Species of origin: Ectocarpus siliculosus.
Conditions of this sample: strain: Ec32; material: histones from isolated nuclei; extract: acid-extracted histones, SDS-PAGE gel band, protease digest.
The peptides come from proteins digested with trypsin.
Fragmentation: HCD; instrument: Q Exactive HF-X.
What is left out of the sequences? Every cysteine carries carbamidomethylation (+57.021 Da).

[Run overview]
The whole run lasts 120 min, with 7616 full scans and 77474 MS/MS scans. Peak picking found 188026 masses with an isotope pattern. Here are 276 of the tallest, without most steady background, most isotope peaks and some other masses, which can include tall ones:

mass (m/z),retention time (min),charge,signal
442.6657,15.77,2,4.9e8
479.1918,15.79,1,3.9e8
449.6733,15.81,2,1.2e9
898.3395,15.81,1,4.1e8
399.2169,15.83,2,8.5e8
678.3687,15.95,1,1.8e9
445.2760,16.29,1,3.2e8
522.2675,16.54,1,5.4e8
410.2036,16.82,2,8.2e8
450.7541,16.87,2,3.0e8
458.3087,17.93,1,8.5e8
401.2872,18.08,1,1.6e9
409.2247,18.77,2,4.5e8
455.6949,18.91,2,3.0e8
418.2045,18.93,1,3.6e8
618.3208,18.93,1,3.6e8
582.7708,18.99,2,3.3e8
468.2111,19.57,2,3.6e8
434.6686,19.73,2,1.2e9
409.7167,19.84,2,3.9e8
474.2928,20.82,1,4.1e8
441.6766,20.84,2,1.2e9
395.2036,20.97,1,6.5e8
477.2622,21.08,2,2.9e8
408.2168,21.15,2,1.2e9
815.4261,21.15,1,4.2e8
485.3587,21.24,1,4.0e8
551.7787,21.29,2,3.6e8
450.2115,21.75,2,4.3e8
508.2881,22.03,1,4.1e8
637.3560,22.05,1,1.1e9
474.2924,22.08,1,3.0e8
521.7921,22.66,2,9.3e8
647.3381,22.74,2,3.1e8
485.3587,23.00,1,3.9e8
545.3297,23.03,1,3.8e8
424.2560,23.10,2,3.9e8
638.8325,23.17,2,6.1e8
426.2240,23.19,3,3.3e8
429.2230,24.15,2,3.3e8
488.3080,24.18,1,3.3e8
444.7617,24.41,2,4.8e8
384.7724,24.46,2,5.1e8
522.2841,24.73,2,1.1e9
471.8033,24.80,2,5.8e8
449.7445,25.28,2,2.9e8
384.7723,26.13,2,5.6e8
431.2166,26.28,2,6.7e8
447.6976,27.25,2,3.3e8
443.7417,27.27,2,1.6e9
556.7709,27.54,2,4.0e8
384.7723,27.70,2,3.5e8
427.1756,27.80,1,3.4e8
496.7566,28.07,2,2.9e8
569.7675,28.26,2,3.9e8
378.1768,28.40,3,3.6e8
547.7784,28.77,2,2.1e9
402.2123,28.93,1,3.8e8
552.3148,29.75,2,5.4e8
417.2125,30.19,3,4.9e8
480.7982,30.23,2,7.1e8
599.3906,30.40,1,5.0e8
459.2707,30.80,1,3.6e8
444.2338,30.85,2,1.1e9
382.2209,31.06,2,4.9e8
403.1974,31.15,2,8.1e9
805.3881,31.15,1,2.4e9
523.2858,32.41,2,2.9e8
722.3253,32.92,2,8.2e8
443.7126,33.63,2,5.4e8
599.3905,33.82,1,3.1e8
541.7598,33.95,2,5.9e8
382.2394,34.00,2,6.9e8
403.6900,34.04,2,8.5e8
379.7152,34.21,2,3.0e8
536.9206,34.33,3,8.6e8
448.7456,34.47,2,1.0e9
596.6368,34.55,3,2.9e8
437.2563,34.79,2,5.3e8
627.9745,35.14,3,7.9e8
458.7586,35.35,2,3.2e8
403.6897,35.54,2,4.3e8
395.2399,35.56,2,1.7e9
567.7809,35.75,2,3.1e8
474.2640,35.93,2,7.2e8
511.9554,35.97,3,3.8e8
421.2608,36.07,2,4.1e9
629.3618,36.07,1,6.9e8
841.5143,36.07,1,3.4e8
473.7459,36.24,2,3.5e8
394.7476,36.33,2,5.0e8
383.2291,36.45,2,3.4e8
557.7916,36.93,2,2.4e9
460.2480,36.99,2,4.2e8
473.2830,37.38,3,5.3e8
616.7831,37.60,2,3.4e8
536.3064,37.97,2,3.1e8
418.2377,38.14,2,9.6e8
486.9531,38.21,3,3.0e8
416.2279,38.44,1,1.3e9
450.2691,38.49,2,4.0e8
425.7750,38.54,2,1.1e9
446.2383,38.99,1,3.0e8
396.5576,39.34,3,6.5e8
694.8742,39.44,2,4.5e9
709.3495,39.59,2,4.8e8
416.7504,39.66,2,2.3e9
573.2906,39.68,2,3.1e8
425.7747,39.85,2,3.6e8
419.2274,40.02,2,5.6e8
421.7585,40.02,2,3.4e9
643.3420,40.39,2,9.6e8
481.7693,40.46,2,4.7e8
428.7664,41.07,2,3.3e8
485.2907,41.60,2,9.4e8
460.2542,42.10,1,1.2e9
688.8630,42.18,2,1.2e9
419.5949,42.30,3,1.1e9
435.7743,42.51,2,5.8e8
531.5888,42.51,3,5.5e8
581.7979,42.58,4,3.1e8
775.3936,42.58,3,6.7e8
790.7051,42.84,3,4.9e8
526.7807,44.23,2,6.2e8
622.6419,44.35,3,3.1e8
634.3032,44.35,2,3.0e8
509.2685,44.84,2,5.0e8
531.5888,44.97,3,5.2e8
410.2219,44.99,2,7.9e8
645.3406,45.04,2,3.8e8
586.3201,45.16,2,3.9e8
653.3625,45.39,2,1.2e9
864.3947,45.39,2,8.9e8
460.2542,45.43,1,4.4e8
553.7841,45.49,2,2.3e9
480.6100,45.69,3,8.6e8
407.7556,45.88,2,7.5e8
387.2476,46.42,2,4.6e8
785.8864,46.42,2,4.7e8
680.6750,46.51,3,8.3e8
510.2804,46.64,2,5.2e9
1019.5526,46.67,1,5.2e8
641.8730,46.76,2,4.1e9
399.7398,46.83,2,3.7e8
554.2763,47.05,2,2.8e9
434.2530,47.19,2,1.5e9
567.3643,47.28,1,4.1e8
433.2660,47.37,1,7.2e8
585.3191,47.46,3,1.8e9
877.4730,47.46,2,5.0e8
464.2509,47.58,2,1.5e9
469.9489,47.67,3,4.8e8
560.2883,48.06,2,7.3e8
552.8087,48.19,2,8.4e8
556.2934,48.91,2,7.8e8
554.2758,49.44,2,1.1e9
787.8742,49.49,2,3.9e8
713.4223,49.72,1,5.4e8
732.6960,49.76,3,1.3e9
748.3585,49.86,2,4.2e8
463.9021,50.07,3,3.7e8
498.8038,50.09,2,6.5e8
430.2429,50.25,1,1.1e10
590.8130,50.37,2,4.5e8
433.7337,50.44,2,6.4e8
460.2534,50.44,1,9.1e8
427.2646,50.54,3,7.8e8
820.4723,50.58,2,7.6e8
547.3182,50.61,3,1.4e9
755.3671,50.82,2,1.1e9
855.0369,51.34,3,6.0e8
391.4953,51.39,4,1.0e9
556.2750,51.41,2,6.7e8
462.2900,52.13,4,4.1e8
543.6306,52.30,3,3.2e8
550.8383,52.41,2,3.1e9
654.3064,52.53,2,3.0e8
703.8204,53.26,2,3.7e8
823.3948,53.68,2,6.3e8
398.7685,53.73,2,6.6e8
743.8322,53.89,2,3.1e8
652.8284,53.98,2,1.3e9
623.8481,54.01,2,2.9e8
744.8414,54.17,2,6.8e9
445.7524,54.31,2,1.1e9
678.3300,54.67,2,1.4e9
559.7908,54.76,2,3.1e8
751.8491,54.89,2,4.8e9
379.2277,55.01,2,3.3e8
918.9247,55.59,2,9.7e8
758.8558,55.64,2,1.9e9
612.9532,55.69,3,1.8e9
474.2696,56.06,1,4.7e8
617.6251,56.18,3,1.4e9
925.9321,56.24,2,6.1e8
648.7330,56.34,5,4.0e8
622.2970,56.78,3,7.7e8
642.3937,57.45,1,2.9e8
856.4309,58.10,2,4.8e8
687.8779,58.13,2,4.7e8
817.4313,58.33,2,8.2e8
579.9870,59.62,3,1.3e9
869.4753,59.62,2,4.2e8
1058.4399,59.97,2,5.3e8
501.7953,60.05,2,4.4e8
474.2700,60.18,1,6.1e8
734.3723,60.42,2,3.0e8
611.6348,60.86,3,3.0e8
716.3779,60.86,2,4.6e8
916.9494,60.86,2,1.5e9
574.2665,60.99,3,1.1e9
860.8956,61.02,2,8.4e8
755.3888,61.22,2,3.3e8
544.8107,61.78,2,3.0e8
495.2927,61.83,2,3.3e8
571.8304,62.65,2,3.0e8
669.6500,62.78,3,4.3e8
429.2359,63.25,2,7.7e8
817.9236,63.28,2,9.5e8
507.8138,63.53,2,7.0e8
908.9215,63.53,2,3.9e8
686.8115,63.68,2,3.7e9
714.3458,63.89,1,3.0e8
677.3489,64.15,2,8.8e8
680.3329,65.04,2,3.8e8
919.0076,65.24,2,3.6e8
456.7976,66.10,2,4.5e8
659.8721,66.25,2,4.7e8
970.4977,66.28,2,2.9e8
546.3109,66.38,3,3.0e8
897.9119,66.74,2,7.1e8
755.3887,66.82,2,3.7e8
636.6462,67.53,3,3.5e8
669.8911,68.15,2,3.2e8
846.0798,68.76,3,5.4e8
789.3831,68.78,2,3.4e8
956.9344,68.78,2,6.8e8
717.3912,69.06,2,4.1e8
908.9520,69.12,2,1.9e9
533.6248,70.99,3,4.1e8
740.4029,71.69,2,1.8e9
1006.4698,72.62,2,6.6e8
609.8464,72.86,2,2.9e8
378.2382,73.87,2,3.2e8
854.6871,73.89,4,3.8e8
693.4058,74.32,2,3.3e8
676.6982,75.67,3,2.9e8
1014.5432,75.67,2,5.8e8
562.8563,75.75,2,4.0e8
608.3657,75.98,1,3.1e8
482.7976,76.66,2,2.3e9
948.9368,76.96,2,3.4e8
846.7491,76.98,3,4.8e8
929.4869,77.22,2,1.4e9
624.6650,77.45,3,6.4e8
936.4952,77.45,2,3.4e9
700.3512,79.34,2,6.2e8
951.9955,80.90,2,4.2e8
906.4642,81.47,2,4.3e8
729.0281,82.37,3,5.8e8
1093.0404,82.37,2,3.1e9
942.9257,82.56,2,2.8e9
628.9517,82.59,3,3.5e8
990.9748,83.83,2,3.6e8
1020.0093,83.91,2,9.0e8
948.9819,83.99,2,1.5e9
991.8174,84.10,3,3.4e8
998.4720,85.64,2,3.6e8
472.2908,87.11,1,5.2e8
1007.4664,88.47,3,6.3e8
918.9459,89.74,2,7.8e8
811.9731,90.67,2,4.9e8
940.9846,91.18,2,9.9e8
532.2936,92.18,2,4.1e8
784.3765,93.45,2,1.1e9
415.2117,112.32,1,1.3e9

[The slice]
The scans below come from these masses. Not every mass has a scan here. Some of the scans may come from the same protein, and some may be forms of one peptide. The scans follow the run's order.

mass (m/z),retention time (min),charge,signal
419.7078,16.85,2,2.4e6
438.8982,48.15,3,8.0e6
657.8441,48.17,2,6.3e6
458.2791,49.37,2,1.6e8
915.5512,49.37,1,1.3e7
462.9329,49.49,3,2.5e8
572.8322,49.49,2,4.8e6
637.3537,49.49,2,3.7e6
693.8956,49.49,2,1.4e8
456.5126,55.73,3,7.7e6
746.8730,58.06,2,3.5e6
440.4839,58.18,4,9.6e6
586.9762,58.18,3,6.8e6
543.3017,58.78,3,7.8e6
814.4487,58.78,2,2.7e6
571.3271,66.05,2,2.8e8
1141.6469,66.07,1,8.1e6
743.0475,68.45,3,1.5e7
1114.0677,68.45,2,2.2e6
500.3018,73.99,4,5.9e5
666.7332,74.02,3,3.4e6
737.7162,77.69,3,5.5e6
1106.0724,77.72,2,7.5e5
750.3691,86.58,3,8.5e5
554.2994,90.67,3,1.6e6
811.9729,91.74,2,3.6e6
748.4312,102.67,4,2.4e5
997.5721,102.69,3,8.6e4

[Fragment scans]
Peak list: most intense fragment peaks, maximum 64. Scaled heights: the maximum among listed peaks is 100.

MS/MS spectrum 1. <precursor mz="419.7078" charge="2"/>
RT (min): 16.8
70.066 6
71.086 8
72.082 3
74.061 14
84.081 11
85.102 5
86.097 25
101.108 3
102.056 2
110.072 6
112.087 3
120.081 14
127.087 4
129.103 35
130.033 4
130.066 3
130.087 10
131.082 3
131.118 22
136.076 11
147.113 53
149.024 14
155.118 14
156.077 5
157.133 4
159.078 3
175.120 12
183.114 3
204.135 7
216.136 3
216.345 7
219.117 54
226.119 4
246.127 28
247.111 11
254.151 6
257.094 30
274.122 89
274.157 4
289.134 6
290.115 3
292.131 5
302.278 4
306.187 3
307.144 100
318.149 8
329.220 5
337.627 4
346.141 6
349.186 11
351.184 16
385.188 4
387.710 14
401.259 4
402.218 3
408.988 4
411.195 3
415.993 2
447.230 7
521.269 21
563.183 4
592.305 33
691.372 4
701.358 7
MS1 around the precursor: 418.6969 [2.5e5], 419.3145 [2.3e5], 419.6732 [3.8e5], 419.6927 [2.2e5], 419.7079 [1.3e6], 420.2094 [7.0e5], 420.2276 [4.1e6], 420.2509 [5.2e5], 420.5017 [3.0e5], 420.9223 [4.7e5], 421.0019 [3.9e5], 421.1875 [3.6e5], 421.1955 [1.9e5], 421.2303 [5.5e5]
What each peak is: imm V at 72.08, imm T at 74.06, imm R-NH3 at 112.09, y1 at 175.12, b2-CH4SO at 183.11, a2 at 219.12, b2 at 247.11, b3-CH4SO at 254.15, b3 at 318.15, y3 at 349.19, precursor-CH4SO++ at 387.71, precursor-NH3++ at 411.20, y5 at 521.27, y6 at 592.31, y7 at 691.37
Peptide call: M(+15.99)VATASSR (confidence 75%)
From: WD repeat domain phosphoinositide-interacting protein 3 (Esi_0515_0001, D7G3N5), if the peptide is right

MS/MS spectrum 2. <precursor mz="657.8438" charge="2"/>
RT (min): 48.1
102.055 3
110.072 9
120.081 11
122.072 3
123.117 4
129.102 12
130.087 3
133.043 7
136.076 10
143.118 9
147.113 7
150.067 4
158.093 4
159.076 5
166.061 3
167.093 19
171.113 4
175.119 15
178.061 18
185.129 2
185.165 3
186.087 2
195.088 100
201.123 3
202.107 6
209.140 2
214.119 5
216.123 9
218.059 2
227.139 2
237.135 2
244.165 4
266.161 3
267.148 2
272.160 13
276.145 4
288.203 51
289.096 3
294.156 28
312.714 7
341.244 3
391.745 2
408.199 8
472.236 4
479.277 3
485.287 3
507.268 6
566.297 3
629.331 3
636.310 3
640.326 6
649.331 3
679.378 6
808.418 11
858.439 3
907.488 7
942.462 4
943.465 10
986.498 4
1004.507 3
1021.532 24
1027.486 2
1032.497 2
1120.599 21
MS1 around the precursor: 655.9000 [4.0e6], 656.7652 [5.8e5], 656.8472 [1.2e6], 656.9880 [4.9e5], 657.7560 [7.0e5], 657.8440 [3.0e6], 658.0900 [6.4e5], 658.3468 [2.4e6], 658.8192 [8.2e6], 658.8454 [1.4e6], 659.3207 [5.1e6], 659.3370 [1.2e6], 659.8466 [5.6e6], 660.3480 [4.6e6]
What each peak is: imm E at 102.06, imm H at 110.07, imm Y at 136.08, y1-NH3 at 158.09, a2 at 167.09, y1 at 175.12, b2 at 195.09, internal HV-CO at 209.14, internal VN at 214.12, internal HV at 237.14, a3 at 266.16, b3-H2O at 276.15, y2 at 288.20, b3 at 294.16, b4 at 408.20, a5 at 479.28, b5 at 507.27, y4 at 566.30, y10++ at 629.33, b6 at 636.31, precursor-NH3++ at 649.33, y5 at 679.38, y6 at 808.42, y7 at 907.49, y8-NH3 at 1004.51, y8 at 1021.53, b9 at 1027.49, y9 at 1120.60
Peptide call: GHVNVELYDLR (confidence 99%)
From: WD repeat domain phosphoinositide-interacting protein 3 (Esi_0515_0001, D7G3N5)

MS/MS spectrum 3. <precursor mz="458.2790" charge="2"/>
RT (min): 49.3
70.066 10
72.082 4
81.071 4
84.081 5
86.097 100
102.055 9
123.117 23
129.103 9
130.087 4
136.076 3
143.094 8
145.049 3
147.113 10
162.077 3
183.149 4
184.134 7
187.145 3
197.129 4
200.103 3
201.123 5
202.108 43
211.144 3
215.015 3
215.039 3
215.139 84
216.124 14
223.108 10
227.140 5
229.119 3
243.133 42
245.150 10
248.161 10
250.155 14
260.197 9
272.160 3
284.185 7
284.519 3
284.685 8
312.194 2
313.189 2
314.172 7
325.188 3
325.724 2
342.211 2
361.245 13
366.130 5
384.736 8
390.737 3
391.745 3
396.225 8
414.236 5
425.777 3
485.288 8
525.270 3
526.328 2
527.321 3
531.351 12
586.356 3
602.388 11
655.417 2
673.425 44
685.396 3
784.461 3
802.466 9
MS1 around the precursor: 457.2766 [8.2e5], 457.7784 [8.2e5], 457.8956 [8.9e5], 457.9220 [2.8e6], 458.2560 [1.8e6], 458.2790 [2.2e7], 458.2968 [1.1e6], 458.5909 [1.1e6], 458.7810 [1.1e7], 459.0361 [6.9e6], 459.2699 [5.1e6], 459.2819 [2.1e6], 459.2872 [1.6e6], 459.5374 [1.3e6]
What each peak is: imm K-NH3 at 84.08, imm L/I at 86.10, imm E at 102.06, y1-H2O at 129.10, y1-NH3 at 130.09, y1 at 147.11, internal AAG at 200.10, a2 at 215.14, b2 at 243.13, y2 at 260.20, internal GLT at 272.16, internal AAGL at 313.19, b3 at 314.17, y3 at 361.25, y5 at 531.35, y6 at 602.39, y7-H2O at 655.42, y7 at 673.43, y8-H2O at 784.46, y8 at 802.47
Peptide call: LEAAGLTLK (confidence 99%)
From: Uncharacterized protein (Esi_0042_0127, D7G0T4)

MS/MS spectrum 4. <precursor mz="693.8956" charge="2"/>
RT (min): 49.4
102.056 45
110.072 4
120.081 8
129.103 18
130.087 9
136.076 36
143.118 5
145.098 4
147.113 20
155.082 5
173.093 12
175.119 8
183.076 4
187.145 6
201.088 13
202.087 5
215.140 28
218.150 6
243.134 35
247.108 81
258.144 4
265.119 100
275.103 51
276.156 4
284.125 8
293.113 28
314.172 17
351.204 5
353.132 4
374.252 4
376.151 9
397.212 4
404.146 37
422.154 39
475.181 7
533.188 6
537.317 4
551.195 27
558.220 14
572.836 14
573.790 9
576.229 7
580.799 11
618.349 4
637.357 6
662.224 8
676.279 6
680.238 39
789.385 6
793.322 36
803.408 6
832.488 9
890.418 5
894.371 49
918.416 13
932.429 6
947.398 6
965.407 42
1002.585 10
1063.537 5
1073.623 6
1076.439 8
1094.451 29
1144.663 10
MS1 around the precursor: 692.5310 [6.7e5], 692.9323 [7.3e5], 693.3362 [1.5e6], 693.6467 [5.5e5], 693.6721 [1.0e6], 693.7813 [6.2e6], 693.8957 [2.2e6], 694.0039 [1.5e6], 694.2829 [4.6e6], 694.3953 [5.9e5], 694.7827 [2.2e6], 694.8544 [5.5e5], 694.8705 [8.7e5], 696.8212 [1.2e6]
Relative to scan 3, this peptide measures about 471.23 Da heavier. The peaks in common include scan 3's b2, b3 and y1. Shifted by that mass: scan 3's y3 to 832.49 (y7 here), y5 to 1002.59 (y9 here), y6 to 1073.62 (y10 here), y7 to 1144.66 (y11 here).
What each peak is: imm E at 102.06, y1-H2O at 129.10, y1-NH3 at 130.09, y1 at 147.11, a2 at 215.14, b2 at 243.13, y2-H2O at 258.14, y2 at 276.16, b3 at 314.17, y10++ at 537.32, y11++ at 572.84, y5 at 618.35, y12++ at 637.36, y7 at 832.49, y9 at 1002.59, y10 at 1073.62, y11 at 1144.66
Peptide call: LEAAGLTLKDVEK (confidence 99%)
From: Uncharacterized protein (Esi_0042_0127, D7G0T4)

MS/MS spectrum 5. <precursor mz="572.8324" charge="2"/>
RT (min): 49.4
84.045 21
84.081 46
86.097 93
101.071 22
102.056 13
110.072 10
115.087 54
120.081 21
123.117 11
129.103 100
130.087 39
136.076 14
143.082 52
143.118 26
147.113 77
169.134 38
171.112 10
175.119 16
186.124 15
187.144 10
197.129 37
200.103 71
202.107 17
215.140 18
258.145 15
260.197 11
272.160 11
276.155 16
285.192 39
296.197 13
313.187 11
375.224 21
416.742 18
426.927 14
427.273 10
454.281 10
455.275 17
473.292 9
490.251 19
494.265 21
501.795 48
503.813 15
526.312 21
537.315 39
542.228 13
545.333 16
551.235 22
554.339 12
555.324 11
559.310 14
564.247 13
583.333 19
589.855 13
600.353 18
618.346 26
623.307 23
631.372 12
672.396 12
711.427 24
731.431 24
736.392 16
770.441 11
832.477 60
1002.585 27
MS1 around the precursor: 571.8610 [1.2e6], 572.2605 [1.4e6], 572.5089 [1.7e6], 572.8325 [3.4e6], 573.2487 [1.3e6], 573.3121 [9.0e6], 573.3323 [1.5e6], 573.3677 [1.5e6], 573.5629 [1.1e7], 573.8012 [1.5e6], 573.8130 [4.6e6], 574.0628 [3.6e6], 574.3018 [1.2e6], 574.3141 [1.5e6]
Compared with scan 4, this peptide measures about 242.13 Da lighter. The two peak together, so the shorter may have broken off the longer in the ion source. The peaks in common include scan 4's y1, y2, y5, y7, y9 and y10++.
What each peak is: imm E-H2O at 84.05, imm K-NH3 at 84.08, imm L/I at 86.10, imm E at 102.06, a2 at 115.09, y1-H2O at 129.10, y1-NH3 at 130.09, b2 at 143.08, internal GL-CO at 143.12, y1 at 147.11, internal GL at 171.11, internal LT-CO at 187.14, internal LT-H2O at 197.13, b3 at 200.10, internal LT at 215.14, y2-H2O at 258.15, internal GLT at 272.16, y2 at 276.16, a4 at 285.19, b4 at 313.19, y3 at 375.22, y7++ at 416.74, y4 at 490.25, y9++ at 501.80, y10++ at 537.32, y5 at 618.35, y6 at 731.43, b8 at 770.44, y7 at 832.48, y9 at 1002.59
Peptide call: AAGLTLKDVEK (confidence 99%)
From: Uncharacterized protein (Esi_0042_0127, D7G0T4)

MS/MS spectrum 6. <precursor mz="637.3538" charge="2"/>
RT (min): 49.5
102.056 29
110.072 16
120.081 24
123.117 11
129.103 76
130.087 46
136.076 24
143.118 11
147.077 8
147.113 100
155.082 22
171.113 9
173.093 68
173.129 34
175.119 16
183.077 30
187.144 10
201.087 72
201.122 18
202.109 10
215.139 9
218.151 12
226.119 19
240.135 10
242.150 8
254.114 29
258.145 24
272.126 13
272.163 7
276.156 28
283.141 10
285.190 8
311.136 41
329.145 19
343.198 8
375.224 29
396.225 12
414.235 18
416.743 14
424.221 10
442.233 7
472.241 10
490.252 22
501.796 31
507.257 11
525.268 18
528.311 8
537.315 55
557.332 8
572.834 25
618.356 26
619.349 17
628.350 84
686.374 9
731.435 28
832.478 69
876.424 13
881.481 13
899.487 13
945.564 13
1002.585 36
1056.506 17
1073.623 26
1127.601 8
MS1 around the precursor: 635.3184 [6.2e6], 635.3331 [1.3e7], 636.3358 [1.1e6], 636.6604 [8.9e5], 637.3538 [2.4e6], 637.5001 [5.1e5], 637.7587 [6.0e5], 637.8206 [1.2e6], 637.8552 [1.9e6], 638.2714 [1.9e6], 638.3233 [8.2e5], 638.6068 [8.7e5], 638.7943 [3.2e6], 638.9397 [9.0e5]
Against scan 4, the neutral mass is about 113.08 Da lighter. The two peak together, so the shorter may have broken off the longer in the ion source. Shared peaks include scan 4's y1, y2, y7, y9, y10, y10++ and y11++. Shifted by that mass: scan 4's b3 to 201.09 (b2 here).
What each peak is: a1 at 102.06, y1-H2O at 129.10, y1-NH3 at 130.09, internal GL-CO at 143.12, y1 at 147.11, internal GL at 171.11, a2 at 173.09, b2-H2O at 183.08, internal LT-CO at 187.14, b2 at 201.09, internal LT at 215.14, internal AGL at 242.15, b3-H2O at 254.11, y2-H2O at 258.15, b3 at 272.13, internal GLT at 272.16, y2 at 276.16, b4-H2O at 311.14, b4 at 329.15, internal KDV at 343.20, y3 at 375.22, a5 at 414.24, y7++ at 416.74, b5-H2O at 424.22, b5 at 442.23, y4-H2O at 472.24, y4 at 490.25, y9++ at 501.80, b6-H2O at 525.27, y10-H2O++ at 528.31, y10++ at 537.32, y11++ at 572.83, precursor-H2O++ at 628.35, y6 at 731.44, y7 at 832.48, b9-H2O at 881.48, b9 at 899.49, y8 at 945.56, y9 at 1002.59, y10 at 1073.62, b11 at 1127.60
Peptide call: EAAGLTLKDVEK (confidence 99%)
From: Uncharacterized protein (Esi_0042_0127, D7G0T4)

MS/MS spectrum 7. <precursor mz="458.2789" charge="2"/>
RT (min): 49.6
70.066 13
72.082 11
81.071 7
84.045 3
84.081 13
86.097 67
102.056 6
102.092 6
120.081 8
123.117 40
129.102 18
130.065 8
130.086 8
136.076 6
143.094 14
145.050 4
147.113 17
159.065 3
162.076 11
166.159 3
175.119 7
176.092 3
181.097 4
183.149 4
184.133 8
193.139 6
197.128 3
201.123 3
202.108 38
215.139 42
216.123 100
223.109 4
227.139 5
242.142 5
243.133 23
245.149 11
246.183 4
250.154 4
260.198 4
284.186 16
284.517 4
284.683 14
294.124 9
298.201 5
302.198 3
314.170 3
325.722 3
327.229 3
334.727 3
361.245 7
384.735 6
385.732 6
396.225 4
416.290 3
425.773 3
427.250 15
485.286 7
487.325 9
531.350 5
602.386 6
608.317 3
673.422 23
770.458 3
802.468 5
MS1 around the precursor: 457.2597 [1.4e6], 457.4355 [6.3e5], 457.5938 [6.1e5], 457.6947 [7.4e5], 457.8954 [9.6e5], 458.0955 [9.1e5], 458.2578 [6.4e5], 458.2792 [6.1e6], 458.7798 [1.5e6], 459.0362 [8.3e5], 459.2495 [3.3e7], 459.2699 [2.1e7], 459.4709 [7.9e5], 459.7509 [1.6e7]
Same precursor as scan 3 and at about the same time. Shared peaks include that scan's b3, y1, y2, y3, y5, y6, y7 and y8.
What each peak is: imm E-H2O at 84.05, imm K-NH3 at 84.08, imm L/I at 86.10, imm E at 102.06, y1-H2O at 129.10, y1-NH3 at 130.09, y1 at 147.11, a2 at 215.14, b2 at 243.13, y2 at 260.20, b3 at 314.17, y3 at 361.25, y5 at 531.35, y6 at 602.39, y7 at 673.42, y8 at 802.47
Peptide call: LEAAGLTLK (confidence 99%)
From: Uncharacterized protein (Esi_0042_0127, D7G0T4)

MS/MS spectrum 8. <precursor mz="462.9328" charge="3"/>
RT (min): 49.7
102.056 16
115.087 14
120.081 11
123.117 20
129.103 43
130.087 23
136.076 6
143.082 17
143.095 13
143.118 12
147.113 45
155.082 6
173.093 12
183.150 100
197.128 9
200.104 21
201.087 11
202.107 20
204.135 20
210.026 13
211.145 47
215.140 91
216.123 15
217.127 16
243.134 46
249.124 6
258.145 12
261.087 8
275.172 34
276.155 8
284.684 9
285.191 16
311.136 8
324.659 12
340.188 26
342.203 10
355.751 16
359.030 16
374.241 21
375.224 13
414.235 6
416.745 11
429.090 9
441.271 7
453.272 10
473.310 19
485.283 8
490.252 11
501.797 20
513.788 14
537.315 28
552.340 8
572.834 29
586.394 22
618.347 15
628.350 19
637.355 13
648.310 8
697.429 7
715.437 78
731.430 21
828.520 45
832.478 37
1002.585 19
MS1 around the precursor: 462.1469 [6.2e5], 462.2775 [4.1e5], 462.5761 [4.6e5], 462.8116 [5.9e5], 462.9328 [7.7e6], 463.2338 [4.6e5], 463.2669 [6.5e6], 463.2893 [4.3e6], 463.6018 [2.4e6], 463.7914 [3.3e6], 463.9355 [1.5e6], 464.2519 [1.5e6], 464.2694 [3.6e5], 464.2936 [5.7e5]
The same neutral mass as scan 4, at another charge and at about the same time. Shared peaks include scan 4's y1, y2, y5, y7, y9, y10++, y11++ and y12++.
What each peak is: imm E at 102.06, y1-H2O at 129.10, y1-NH3 at 130.09, y1 at 147.11, internal AAG at 200.10, a2 at 215.14, b2 at 243.13, y2-H2O at 258.15, y2 at 276.16, y3 at 375.22, y7++ at 416.75, y4 at 490.25, y9++ at 501.80, y10++ at 537.32, y11++ at 572.83, y5 at 618.35, y12-H2O++ at 628.35, y12++ at 637.36, y6 at 731.43, y7 at 832.48, y9 at 1002.59
Peptide call: LEAAGLTLKDVEK (confidence 99%)
From: Uncharacterized protein (Esi_0042_0127, D7G0T4)

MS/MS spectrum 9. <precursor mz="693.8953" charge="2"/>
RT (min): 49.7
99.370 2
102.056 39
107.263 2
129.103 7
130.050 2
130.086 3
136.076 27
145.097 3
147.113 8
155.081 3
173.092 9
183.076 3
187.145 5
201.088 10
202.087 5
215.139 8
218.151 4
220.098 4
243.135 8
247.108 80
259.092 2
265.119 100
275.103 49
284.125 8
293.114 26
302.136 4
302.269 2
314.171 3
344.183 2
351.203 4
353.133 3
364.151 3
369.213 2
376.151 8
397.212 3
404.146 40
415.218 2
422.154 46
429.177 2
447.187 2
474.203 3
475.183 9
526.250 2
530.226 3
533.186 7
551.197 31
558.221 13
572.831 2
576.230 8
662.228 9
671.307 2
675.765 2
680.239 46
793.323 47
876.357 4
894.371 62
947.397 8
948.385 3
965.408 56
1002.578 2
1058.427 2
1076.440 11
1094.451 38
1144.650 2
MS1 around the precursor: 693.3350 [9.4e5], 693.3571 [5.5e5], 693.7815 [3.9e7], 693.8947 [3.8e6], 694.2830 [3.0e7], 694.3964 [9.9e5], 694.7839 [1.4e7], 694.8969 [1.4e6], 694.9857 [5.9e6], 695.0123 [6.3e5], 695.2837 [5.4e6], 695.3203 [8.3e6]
The same neutral mass as scan 8, at another charge and at about the same time. The peaks in common include scan 8's b2, y1, y9 and y11++.
What each peak is: imm E at 102.06, y1-H2O at 129.10, y1-NH3 at 130.09, y1 at 147.11, a2 at 215.14, b2 at 243.14, b3 at 314.17, y11++ at 572.83, y9 at 1002.58, y11 at 1144.65
Peptide call: LEAAGLTLKDVEK (confidence 90%)
From: Uncharacterized protein (Esi_0042_0127, D7G0T4)

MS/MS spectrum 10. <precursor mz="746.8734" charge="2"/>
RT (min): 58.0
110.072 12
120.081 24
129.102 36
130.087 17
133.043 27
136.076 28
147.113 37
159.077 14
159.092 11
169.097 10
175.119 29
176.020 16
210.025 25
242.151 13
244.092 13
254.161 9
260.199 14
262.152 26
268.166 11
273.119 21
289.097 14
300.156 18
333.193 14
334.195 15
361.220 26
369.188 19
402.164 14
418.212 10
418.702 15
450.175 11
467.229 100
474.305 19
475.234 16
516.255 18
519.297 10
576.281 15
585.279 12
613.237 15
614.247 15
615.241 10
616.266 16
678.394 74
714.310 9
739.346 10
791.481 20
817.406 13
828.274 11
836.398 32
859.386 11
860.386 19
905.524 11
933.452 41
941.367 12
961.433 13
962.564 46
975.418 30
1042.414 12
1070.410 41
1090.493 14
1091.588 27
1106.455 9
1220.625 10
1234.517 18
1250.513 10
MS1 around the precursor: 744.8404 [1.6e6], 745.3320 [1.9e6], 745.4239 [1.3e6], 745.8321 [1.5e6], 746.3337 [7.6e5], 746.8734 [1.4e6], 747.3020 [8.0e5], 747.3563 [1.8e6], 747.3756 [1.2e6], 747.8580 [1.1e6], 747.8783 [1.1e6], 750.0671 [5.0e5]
What each peak is: imm F at 120.08, b2 at 159.08, y1 at 175.12, y2 at 262.15, b3 at 273.12, y3 at 361.22, b4 at 402.16, y4 at 474.31, y6 at 678.39, y7 at 791.48, y8 at 905.52, y10 at 1091.59, y11 at 1220.63
Peptide call: TGNEEGNIGFIVSR (confidence 99%)
From: Uncharacterized protein (Esi_0136_0028, D7FJQ9)

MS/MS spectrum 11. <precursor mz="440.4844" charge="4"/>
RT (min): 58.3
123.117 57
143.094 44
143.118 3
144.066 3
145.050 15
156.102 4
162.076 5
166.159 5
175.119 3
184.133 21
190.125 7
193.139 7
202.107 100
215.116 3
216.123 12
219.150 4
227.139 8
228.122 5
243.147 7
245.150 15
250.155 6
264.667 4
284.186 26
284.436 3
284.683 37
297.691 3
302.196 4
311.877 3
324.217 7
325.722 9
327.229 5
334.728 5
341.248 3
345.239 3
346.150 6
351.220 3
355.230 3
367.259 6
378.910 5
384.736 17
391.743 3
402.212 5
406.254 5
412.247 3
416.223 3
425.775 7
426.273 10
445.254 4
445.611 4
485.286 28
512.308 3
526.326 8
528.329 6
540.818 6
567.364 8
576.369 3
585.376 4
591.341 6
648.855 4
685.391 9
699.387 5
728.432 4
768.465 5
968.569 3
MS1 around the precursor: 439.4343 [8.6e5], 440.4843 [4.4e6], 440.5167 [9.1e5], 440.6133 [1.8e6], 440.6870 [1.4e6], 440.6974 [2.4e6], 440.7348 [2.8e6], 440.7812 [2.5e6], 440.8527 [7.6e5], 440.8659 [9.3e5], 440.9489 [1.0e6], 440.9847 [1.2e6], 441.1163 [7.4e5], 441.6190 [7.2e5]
What each peak is: y1 at 175.12, a2 at 219.15, y6++ at 412.25, y8++ at 512.31, y9++ at 540.82, y10++ at 591.34, y11++ at 648.86
Peptide call: VFDTDTGSLLHELRR (confidence 90%)
From: WD repeat domain phosphoinositide-interacting protein 3 (Esi_0515_0001, D7G3N5)

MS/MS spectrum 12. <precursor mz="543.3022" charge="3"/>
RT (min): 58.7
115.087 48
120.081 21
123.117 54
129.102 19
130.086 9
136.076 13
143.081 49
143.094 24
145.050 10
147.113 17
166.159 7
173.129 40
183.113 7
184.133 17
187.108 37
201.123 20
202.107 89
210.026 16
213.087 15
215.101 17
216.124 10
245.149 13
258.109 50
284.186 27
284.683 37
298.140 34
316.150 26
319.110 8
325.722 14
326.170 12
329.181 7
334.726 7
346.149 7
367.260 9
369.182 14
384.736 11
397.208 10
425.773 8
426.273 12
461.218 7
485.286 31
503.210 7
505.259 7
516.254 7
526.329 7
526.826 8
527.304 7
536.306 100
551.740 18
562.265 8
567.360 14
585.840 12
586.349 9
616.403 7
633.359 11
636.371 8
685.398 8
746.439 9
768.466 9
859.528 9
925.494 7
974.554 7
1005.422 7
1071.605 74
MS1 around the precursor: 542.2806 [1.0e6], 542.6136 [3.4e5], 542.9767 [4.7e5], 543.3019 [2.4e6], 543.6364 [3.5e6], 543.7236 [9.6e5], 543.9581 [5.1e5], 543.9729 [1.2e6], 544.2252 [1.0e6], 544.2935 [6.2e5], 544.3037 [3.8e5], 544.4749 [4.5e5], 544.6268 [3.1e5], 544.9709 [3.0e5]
What each peak is: a2 at 115.09, y1-H2O at 129.10, y1-NH3 at 130.09, b2 at 143.08, y1 at 147.11, b3 at 258.11, internal DVT-H2O at 298.14, internal DVT at 316.15, internal PDL at 326.17, y4 at 505.26, y9-H2O++ at 527.30, y9++ at 536.31, y10++ at 585.84, y5 at 633.36, y11++ at 636.37, y6 at 746.44, y7 at 859.53, y8 at 974.55, y9 at 1071.61
Peptide call: AADVTVPDLLKQTEK (confidence 99%)
From: Uncharacterized protein (Esi_0042_0127, D7G0T4)

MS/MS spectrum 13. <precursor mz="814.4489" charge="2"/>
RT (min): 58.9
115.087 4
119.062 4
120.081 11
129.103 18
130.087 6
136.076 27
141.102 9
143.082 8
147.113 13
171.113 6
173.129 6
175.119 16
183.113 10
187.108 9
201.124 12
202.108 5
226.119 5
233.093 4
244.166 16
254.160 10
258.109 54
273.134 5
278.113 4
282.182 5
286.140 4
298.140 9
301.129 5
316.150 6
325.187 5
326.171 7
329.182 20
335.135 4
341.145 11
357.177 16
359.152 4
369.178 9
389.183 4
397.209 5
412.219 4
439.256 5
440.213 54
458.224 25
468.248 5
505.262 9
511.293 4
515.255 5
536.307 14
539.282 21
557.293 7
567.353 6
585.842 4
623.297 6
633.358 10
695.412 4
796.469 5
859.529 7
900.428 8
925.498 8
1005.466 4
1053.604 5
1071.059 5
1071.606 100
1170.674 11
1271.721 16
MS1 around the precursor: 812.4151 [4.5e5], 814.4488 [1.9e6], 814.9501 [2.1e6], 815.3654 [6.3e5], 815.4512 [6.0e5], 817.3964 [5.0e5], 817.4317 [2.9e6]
Same neutral mass as scan 12, at another charge and at about the same time. Recurring here: that scan's b3, y1, y4, y5, y7, y9, y9++ and y10++.
What each peak is: a2 at 115.09, y1-H2O at 129.10, y1-NH3 at 130.09, b2 at 143.08, y1 at 147.11, internal VT-CO at 173.13, internal VT-H2O at 183.11, internal VT at 201.12, b3 at 258.11, internal ADV at 286.14, internal DVT-H2O at 298.14, internal DVT at 316.15, internal PDL at 326.17, a4 at 329.18, b4 at 357.18, internal PDLL at 439.26, b5-H2O at 440.21, b5 at 458.22, y4 at 505.26, y9++ at 536.31, b6-H2O at 539.28, b6 at 557.29, internal PDLLK at 567.35, y10++ at 585.84, y5 at 633.36, internal PDLLKQ at 695.41, y7 at 859.53, y9-H2O at 1053.60, y9 at 1071.61, y10 at 1170.67, y11 at 1271.72
Peptide call: AADVTVPDLLKQTEK (confidence 99%)
From: Uncharacterized protein (Esi_0042_0127, D7G0T4)

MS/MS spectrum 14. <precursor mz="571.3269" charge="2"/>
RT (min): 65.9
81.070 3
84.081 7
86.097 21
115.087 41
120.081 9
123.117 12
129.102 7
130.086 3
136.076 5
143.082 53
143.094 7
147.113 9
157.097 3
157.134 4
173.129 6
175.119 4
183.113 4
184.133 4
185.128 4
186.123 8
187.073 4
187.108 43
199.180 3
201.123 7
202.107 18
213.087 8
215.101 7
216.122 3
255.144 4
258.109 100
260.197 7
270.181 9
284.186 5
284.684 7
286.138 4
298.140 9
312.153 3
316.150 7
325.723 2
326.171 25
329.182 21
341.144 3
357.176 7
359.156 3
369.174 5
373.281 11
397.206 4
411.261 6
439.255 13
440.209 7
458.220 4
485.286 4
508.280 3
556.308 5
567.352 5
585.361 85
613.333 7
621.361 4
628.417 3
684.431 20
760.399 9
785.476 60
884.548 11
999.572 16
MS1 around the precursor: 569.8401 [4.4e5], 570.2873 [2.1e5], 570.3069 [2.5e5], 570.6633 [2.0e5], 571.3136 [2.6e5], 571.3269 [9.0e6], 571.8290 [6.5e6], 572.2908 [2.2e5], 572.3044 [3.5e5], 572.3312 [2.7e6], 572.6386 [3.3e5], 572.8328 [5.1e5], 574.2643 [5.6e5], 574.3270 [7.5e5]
Relative to scan 13, the neutral mass is about 486.24 Da lighter. Recurring here: that scan's b2, b3, b4, b5 and y1. Shifted by that mass: scan 13's y7 to 373.28 (y3 here), y9 to 585.36 (y5 here), y10 to 684.43 (y6 here), y11 to 785.48 (y7 here).
What each peak is: imm K-NH3 at 84.08, imm L/I at 86.10, a2 at 115.09, y1-H2O at 129.10, y1-NH3 at 130.09, b2 at 143.08, y1 at 147.11, internal VT-CO at 173.13, internal VT-H2O at 183.11, internal AD at 187.07, internal DV-CO at 187.11, internal VT at 201.12, internal PD at 213.09, internal DV at 215.10, b3 at 258.11, y2 at 260.20, internal ADV at 286.14, internal DVT-H2O at 298.14, internal VPD at 312.15, internal DVT at 316.15, internal PDL at 326.17, a4 at 329.18, b4 at 357.18, y3 at 373.28, internal PDLL at 439.26, b5 at 458.22, y5-H2O at 567.35, y5 at 585.36, y6 at 684.43, y7 at 785.48, y8 at 884.55, y9 at 999.57
Peptide call: AADVTVPDLLK (confidence 99%)
From: Uncharacterized protein (Esi_0042_0127, D7G0T4)

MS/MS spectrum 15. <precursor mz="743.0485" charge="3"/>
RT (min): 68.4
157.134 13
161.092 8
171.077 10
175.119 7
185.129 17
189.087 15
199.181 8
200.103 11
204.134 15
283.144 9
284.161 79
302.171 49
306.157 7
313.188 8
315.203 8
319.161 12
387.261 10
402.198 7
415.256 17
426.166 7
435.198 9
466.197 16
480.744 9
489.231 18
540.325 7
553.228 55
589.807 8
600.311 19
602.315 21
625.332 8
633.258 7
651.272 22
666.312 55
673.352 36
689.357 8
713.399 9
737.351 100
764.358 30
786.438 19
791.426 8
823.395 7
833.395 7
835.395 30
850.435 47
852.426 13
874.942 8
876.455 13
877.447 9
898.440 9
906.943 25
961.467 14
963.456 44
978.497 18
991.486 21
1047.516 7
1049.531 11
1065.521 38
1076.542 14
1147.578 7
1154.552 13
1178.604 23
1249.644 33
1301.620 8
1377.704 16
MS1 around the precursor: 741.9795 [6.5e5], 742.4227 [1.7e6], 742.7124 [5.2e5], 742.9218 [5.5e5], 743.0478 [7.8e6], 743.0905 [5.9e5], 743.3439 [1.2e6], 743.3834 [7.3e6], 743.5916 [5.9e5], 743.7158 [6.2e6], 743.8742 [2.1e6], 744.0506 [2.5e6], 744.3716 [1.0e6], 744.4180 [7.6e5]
What each peak is: a2 at 161.09, b2-H2O at 171.08, b2 at 189.09, internal AQ at 200.10, y2 at 204.13, b3-H2O at 284.16, b3 at 302.17, internal PAH at 306.16, internal LAQ at 313.19, y3 at 319.16, a4 at 387.26, y4-CH4SO at 402.20, b4 at 415.26, internal PAHE at 435.20, y4 at 466.20, y9-H2O++ at 480.74, y5-CH4SO at 489.23, y5 at 553.23, b11++ at 589.81, y6-CH4SO at 602.32, internal PAHESE at 651.27, y6 at 666.31, y7-CH4SO at 673.35, b13++ at 689.36, y7 at 737.35, y8-CH4SO at 786.44, y8 at 850.44, y17-CH4SO++ at 874.94, y17-NH3++ at 898.44, y17++ at 906.94, y9-NH3 at 961.47, y9 at 978.50, b10-H2O at 1047.52, y10 at 1049.53, b10 at 1065.52, b11 at 1178.60, b12 at 1249.64, b13 at 1377.70
Peptide call: STLIPAHESELAQLALSM(+15.99)DGK (confidence 99%)
From: WD repeat domain phosphoinositide-interacting protein 3 (Esi_0515_0001, D7G3N5)
Probable second peptide in the scan: LAFYDYIGNNPAK (2+, m/z 743.37): b2 at 185.13, y3 at 315.20, y6 at 600.31, y7 at 713.40, y8 at 876.46, y9 at 991.49, y10 at 1154.55, y11 at 1301.62

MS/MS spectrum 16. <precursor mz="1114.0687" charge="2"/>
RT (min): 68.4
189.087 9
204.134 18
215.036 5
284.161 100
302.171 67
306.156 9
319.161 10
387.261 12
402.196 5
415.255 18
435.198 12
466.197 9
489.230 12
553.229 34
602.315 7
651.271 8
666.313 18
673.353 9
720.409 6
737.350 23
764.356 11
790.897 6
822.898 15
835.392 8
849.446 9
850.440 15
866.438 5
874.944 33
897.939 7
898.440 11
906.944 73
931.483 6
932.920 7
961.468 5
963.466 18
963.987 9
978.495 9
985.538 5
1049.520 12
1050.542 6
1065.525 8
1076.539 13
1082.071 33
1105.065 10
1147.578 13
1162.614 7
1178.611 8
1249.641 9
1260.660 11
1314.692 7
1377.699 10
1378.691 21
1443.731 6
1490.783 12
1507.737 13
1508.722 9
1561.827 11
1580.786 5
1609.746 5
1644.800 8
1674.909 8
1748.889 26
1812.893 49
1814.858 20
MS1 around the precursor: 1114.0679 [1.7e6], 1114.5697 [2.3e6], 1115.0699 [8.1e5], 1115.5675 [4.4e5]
Same neutral mass as scan 15, at another charge and at about the same time. Recurring here: scan 15's y4, y5, y6, y7, y8, y9, y10 and y17++.
What each peak is: b2 at 189.09, y2 at 204.13, b3-H2O at 284.16, b3 at 302.17, internal PAH at 306.16, y3 at 319.16, a4 at 387.26, y4-CH4SO at 402.20, b4 at 415.26, internal PAHE at 435.20, y4 at 466.20, y5-CH4SO at 489.23, y5 at 553.23, y6-CH4SO at 602.32, internal PAHESE at 651.27, y6 at 666.31, y7-CH4SO at 673.35, b7 at 720.41, y7 at 737.35, y15-CH4SO++ at 790.90, y15++ at 822.90, b8 at 849.45, y8 at 850.44, y17-CH4SO++ at 874.94, y17-H2O++ at 897.94, y17-H2O++ 13C at 898.44, y17++ at 906.94, y9-NH3 at 961.47, y9 at 978.50, y10-CH4SO at 985.54, y10 at 1049.52, b10 at 1065.53, precursor-CH4SO++ at 1082.07, precursor-H2O++ at 1105.07, y11 at 1162.61, b11 at 1178.61, b12 at 1249.64, y13-CH4SO at 1314.69, b13 at 1377.70, y13 at 1378.69, y14-CH4SO at 1443.73, b14 at 1490.78, y14 at 1507.74, b15 at 1561.83, y15-CH4SO at 1580.79, y15 at 1644.80, b16 at 1674.91, y17-CH4SO at 1748.89, y17 at 1812.89
Peptide call: STLIPAHESELAQLALSM(+15.99)DGK (confidence 99%)
From: WD repeat domain phosphoinositide-interacting protein 3 (Esi_0515_0001, D7G3N5)

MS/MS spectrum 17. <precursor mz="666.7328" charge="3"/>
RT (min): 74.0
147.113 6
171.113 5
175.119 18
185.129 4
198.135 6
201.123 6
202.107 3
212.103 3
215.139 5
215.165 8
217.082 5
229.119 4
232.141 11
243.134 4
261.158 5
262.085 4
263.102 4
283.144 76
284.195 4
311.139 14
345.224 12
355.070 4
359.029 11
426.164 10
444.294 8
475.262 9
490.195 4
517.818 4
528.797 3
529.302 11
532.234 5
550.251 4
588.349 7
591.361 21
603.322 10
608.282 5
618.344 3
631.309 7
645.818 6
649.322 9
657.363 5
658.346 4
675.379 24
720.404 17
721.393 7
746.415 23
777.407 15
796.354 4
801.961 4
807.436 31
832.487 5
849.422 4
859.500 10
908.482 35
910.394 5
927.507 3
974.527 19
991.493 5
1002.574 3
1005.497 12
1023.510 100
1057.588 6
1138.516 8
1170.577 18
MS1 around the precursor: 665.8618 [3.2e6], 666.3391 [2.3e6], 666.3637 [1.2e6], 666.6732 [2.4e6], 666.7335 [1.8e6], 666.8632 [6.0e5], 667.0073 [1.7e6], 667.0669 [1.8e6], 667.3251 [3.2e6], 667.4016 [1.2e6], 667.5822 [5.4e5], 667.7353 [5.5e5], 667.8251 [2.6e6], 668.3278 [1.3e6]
Relative to scan 4, this peptide measures about 611.40 Da heavier. Recurring here: scan 4's y1, y5, y7 and y9.
What each peak is: y1 at 147.11, b2 at 171.11, b3 at 284.20, y10-NH3++ at 528.80, y5 at 618.34, y7 at 832.49, y9 at 1002.57
Peptide call: LGLLSKLEAAGLTLKDVEK (confidence 90%)
From: Uncharacterized protein (Esi_0042_0127, D7G0T4)
Probable second peptide in the scan: YFDTSEFVLGR (2+, m/z 667.32): y1 at 175.12, y2 at 232.14, b2 at 311.14, y3 at 345.22, b3 at 426.16, y4 at 444.29, y5 at 591.36, y6 at 720.40, y7 at 807.44, y8 at 908.48, y9 at 1023.51, y10 at 1170.58

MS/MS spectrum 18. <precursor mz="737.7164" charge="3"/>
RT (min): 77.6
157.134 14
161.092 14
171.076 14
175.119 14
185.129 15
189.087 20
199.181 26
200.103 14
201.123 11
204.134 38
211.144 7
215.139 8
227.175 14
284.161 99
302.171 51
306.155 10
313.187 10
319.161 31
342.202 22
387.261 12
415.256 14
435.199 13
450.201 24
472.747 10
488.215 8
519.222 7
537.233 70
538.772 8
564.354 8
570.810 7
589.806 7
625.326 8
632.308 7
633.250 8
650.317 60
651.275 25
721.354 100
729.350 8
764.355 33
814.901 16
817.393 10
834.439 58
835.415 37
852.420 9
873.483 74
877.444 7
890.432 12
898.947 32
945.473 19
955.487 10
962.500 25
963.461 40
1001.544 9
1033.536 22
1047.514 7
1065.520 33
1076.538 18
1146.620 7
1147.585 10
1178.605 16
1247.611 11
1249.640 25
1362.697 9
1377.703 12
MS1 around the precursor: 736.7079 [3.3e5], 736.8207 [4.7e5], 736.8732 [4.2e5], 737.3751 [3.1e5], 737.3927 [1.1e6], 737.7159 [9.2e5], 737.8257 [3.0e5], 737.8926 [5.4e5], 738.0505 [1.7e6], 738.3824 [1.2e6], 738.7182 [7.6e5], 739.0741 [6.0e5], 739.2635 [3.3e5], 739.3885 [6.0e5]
Against scan 16, the neutral mass is about 16.00 Da lighter. Shared peaks include scan 16's b3, b4, b10, b11, b12, b13, y2 and y3. Moved by the same mass: that scan's y4 to 450.20, y5 to 537.23, y6 to 650.32, y7 to 721.35, y8 to 834.44.
What each peak is: internal LA-CO at 157.13, a2 at 161.09, b2-H2O at 171.08, internal LA at 185.13, b2 at 189.09, internal LI-CO at 199.18, internal AQ at 200.10, internal LS at 201.12, y2 at 204.13, internal IP at 211.14, internal TL at 215.14, internal LI at 227.18, b3-H2O at 284.16, b3 at 302.17, internal PAH at 306.16, internal LAQ at 313.19, y3 at 319.16, a4 at 387.26, b4 at 415.26, internal PAHE at 435.20, y4 at 450.20, y9-H2O++ at 472.75, y5-H2O at 519.22, y5 at 537.23, b11++ at 589.81, b12++ at 625.33, y6-H2O at 632.31, y6 at 650.32, internal PAHESE at 651.28, y7 at 721.35, y15++ at 814.90, y8 at 834.44, y17-NH3++ at 890.43, y17++ at 898.95, y9-NH3 at 945.47, y18++ at 955.49, y9 at 962.50, y10 at 1033.54, b10-H2O at 1047.51, b10 at 1065.52, y11 at 1146.62, b11 at 1178.61, b12 at 1249.64, y13 at 1362.70, b13 at 1377.70
Peptide call: STLIPAHESELAQLALSMDGK (confidence 99%)
From: WD repeat domain phosphoinositide-interacting protein 3 (Esi_0515_0001, D7G3N5)

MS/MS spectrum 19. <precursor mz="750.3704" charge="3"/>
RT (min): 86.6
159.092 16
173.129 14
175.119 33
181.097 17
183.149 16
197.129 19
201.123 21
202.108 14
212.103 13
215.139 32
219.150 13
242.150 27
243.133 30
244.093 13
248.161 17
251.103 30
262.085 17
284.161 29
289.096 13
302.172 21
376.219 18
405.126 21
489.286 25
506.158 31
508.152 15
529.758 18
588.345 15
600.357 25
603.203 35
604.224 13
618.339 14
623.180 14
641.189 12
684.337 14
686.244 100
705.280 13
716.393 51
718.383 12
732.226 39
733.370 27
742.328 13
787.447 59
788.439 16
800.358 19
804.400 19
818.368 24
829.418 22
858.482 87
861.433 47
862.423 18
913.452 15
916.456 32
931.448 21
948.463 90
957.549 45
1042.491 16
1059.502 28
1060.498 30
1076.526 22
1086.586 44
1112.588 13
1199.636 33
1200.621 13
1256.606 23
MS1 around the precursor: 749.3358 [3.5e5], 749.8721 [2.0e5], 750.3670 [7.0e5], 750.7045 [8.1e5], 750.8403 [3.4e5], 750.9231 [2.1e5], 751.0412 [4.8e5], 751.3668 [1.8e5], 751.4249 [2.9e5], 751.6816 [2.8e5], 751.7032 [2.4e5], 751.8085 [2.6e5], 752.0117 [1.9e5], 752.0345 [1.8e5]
What each peak is: internal GAD at 244.09, y2 at 248.16, y3 at 376.22, y10-H2O++ at 529.76, y5 at 618.34, b6 at 705.28, y6 at 733.37, b7-H2O at 800.36, y7 at 804.40, b7 at 818.37, y8 at 861.43, b8-H2O at 913.45, b8 at 931.45, y9 at 948.46, b9-H2O at 1042.49, y10-NH3 at 1059.50, b9 at 1060.50, y10 at 1076.53
Peptide call: SDLCQTLIELQSGADELQTK (confidence 99%)
From: Uncharacterized protein (Esi_0136_0028, D7FJQ9)

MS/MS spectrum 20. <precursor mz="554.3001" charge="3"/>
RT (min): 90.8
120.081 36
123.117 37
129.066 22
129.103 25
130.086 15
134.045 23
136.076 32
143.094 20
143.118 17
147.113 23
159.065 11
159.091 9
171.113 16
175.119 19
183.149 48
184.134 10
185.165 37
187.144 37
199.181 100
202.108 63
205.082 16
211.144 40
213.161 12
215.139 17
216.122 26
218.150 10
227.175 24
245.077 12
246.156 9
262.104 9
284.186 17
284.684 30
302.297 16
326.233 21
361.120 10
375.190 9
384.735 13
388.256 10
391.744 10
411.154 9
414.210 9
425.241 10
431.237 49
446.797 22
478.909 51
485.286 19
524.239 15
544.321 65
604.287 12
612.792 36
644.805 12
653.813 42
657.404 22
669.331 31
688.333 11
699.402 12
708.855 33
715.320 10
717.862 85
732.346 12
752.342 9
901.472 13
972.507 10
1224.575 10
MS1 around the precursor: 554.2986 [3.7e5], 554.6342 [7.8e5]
What each peak is: y1-H2O at 129.10, y1-NH3 at 130.09, y1 at 147.11, a2 at 199.18, y2 at 218.15, b2 at 227.18, y4 at 388.26, internal PLVD at 425.24, y13+++ at 478.91, y11++ at 612.79, y12++ at 669.33, y13-H2O++ at 708.86, y13++ at 717.86, y11 at 1224.58
Peptide call: LLPLVDENDLIGLAK and a calcium ion in place of two protons (+37.947 Da), position not fixed by the fragments (confidence 40%)
From: Uncharacterized protein (Esi_0042_0127, D7G0T4), if the peptide is right

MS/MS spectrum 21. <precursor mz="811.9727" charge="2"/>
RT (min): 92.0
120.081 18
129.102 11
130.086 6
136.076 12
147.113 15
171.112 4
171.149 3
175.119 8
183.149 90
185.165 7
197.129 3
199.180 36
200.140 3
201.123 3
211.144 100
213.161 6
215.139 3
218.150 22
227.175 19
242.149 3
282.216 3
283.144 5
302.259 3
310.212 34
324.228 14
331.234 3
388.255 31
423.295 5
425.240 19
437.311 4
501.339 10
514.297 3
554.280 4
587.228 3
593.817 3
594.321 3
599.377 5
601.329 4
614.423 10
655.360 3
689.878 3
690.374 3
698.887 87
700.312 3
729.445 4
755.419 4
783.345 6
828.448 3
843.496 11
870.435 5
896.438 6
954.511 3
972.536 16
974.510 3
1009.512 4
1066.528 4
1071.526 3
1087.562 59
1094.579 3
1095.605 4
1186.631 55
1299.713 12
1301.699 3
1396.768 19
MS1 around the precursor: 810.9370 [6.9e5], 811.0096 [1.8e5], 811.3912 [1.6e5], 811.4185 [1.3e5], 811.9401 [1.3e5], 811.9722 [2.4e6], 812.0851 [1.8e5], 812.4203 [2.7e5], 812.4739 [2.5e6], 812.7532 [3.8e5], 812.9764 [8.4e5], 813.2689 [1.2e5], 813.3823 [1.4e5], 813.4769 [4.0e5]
What each peak is: y1-H2O at 129.10, y1-NH3 at 130.09, y1 at 147.11, internal IG at 171.11, internal LP-CO at 183.15, internal LV-CO at 185.17, a2 at 199.18, y2-H2O at 200.14, y2-NH3 at 201.12, internal LP at 211.14, internal LV at 213.16, y2 at 218.15, b2 at 227.18, internal GLA at 242.15, internal PLV at 310.21, b3 at 324.23, y3 at 331.23, y4 at 388.26, internal LPLV at 423.30, internal PLVD at 425.24, b4 at 437.31, y5 at 501.34, internal PLVDE at 554.28, y11++ at 593.82, y11++ 13C at 594.32, y6 at 614.42, y13-H2O++ at 689.88, y13-NH3++ at 690.37, y13++ at 698.89, y7 at 729.45, y8 at 843.50, y9 at 972.54, b9 at 1009.51, y10 at 1087.56, y11 at 1186.63, y12 at 1299.71, y13 at 1396.77
Peptide call: LLPLVDENDLIGLAK (confidence 99%)
From: Uncharacterized protein (Esi_0042_0127, D7G0T4)

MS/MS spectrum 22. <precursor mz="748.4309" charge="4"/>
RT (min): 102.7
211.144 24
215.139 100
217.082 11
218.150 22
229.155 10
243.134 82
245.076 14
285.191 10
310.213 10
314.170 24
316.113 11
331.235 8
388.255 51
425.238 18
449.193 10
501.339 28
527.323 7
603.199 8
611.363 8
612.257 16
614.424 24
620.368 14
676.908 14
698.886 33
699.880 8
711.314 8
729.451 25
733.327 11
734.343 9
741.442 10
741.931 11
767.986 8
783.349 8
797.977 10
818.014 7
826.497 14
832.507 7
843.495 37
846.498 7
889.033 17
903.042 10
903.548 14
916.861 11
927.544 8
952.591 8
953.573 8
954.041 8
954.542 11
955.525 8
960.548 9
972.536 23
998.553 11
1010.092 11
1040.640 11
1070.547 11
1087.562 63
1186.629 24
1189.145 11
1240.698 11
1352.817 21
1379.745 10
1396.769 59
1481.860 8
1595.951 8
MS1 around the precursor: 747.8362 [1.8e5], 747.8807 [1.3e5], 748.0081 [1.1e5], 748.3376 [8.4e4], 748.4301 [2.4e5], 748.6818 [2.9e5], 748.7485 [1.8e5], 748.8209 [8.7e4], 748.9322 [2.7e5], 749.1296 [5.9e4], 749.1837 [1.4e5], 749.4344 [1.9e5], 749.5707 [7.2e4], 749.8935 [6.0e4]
Relative to scan 21, this peptide measures about 1367.76 Da heavier. The peaks in common include scan 21's y6, y7, y8, y9, y10, y11, y13 and y13++.
What each peak is: internal LP at 211.14, a2 at 215.14, internal DE-CO at 217.08, y2 at 218.15, b2 at 243.13, internal DE at 245.08, internal PLV at 310.21, b3 at 314.17, y3 at 331.24, y4 at 388.26, internal PLVD at 425.24, y5 at 501.34, y6 at 614.42, y13++ at 698.89, y7 at 729.45, b15++ at 797.98, y8 at 843.50, b16++ at 846.50, b17++ at 903.04, b17++ 13C at 903.55, y26+++ at 916.86, y9 at 972.54, b19++ at 1010.09, y10-NH3 at 1070.55, y10 at 1087.56, y11 at 1186.63, b22++ at 1189.15, y13-NH3 at 1379.75, y13 at 1396.77, b14 at 1481.86
Peptide call: LEAAGLTLKDVEKLLPLVDENDLIGLAK (confidence 99%)
From: Uncharacterized protein (Esi_0042_0127, D7G0T4)

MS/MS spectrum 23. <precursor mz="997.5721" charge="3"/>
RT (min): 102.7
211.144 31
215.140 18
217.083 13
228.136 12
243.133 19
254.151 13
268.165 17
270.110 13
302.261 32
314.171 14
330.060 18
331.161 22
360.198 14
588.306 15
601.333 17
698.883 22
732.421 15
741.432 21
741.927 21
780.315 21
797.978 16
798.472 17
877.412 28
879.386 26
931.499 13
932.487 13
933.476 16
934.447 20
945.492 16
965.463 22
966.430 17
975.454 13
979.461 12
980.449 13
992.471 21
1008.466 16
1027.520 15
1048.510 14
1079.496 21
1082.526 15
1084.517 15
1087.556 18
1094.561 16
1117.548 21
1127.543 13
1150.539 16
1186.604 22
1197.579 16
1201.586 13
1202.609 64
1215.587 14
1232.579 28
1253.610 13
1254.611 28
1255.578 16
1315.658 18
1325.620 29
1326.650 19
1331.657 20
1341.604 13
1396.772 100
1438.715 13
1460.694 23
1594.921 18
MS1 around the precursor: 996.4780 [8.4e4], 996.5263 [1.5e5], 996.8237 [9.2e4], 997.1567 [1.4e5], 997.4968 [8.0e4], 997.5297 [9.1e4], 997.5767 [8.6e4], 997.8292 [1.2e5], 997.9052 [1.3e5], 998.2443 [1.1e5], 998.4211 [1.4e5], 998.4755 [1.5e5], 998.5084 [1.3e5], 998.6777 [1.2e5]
The same neutral mass as scan 22, in a different charge state and at about the same time. Shared peaks include scan 22's b2, b3, b15++, y10, y13 and y13++.
What each peak is: a2 at 215.14, b2 at 243.13, b3 at 314.17, y13++ at 698.88, b14-H2O++ at 732.42, b14++ at 741.43, b14++ 13C at 741.93, b15++ at 797.98, y10 at 1087.56, y13 at 1396.77, b15 at 1594.92
Peptide call: LEAAGLTLKDVEKLLPLVDENDLIGLAK (confidence 60%)
From: Uncharacterized protein (Esi_0042_0127, D7G0T4), if the peptide is right

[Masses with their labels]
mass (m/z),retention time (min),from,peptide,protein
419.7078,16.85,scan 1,M(+15.99)VATASSR (uncertain),"WD repeat domain phosphoinositide-interacting protein 3 (D7G3N5), if the peptide is right"
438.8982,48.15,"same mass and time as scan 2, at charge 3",GHVNVELYDLR,WD repeat domain phosphoinositide-interacting protein 3 (D7G3N5)
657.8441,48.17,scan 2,GHVNVELYDLR,WD repeat domain phosphoinositide-interacting protein 3 (D7G3N5)
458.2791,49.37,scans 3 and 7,LEAAGLTLK,Uncharacterized protein (D7G0T4)
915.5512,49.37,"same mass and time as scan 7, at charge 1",LEAAGLTLK,Uncharacterized protein (D7G0T4)
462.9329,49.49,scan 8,LEAAGLTLKDVEK,Uncharacterized protein (D7G0T4)
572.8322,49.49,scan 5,AAGLTLKDVEK,Uncharacterized protein (D7G0T4)
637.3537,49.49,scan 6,EAAGLTLKDVEK,Uncharacterized protein (D7G0T4)
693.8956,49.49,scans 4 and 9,LEAAGLTLKDVEK,Uncharacterized protein (D7G0T4)
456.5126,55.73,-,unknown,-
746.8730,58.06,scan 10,TGNEEGNIGFIVSR,Uncharacterized protein (D7FJQ9)
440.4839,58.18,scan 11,VFDTDTGSLLHELRR,WD repeat domain phosphoinositide-interacting protein 3 (D7G3N5)
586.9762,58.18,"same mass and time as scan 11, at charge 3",VFDTDTGSLLHELRR,WD repeat domain phosphoinositide-interacting protein 3 (D7G3N5)
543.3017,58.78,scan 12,AADVTVPDLLKQTEK,Uncharacterized protein (D7G0T4)
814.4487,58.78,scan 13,AADVTVPDLLKQTEK,Uncharacterized protein (D7G0T4)
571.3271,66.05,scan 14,AADVTVPDLLK,Uncharacterized protein (D7G0T4)
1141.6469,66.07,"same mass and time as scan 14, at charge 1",AADVTVPDLLK,Uncharacterized protein (D7G0T4)
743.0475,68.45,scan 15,STLIPAHESELAQLALSM(+15.99)DGK,WD repeat domain phosphoinositide-interacting protein 3 (D7G3N5)
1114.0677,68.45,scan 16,STLIPAHESELAQLALSM(+15.99)DGK,WD repeat domain phosphoinositide-interacting protein 3 (D7G3N5)
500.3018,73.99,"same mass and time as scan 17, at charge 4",LGLLSKLEAAGLTLKDVEK,Uncharacterized protein (D7G0T4)
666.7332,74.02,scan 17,LGLLSKLEAAGLTLKDVEK,Uncharacterized protein (D7G0T4)
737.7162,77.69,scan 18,STLIPAHESELAQLALSMDGK,WD repeat domain phosphoinositide-interacting protein 3 (D7G3N5)
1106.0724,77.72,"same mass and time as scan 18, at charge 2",STLIPAHESELAQLALSMDGK,WD repeat domain phosphoinositide-interacting protein 3 (D7G3N5)
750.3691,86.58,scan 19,SDLCQTLIELQSGADELQTK,Uncharacterized protein (D7FJQ9)
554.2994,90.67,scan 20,"LLPLVDENDLIGLAK and a calcium ion in place of two protons (+37.947 Da), position not fixed by the fragments (only a guess)","Uncharacterized protein (D7G0T4), if the peptide is right"
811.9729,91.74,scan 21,LLPLVDENDLIGLAK,Uncharacterized protein (D7G0T4)
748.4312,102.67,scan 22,LEAAGLTLKDVEKLLPLVDENDLIGLAK,Uncharacterized protein (D7G0T4)
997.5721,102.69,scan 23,LEAAGLTLKDVEKLLPLVDENDLIGLAK (uncertain),"Uncharacterized protein (D7G0T4), if the peptide is right"

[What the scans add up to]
- Scans 2, 11, 15, 16 and 18: 3 peptides of WD repeat domain phosphoinositide-interacting protein 3 (Esi_0515_0001, D7G3N5). These scans cover residues 164-174, 176-196 and 210-224 of its 244 residues. Scan 1 may belong here too.
- Scans 3, 4, 5, 6, 7, 8, 9, 12, 13, 14, 17, 21 and 22: 9 peptides of Uncharacterized protein (Esi_0042_0127, D7G0T4). These scans cover residues 43-57 and 67-100 of its 286 residues. Scans 20 and 23 may belong here too.
- Scans 10 and 19: 2 peptides of Uncharacterized protein (Esi_0136_0028, D7FJQ9). These scans cover residues 155-168 and 224-243 of its 268 residues.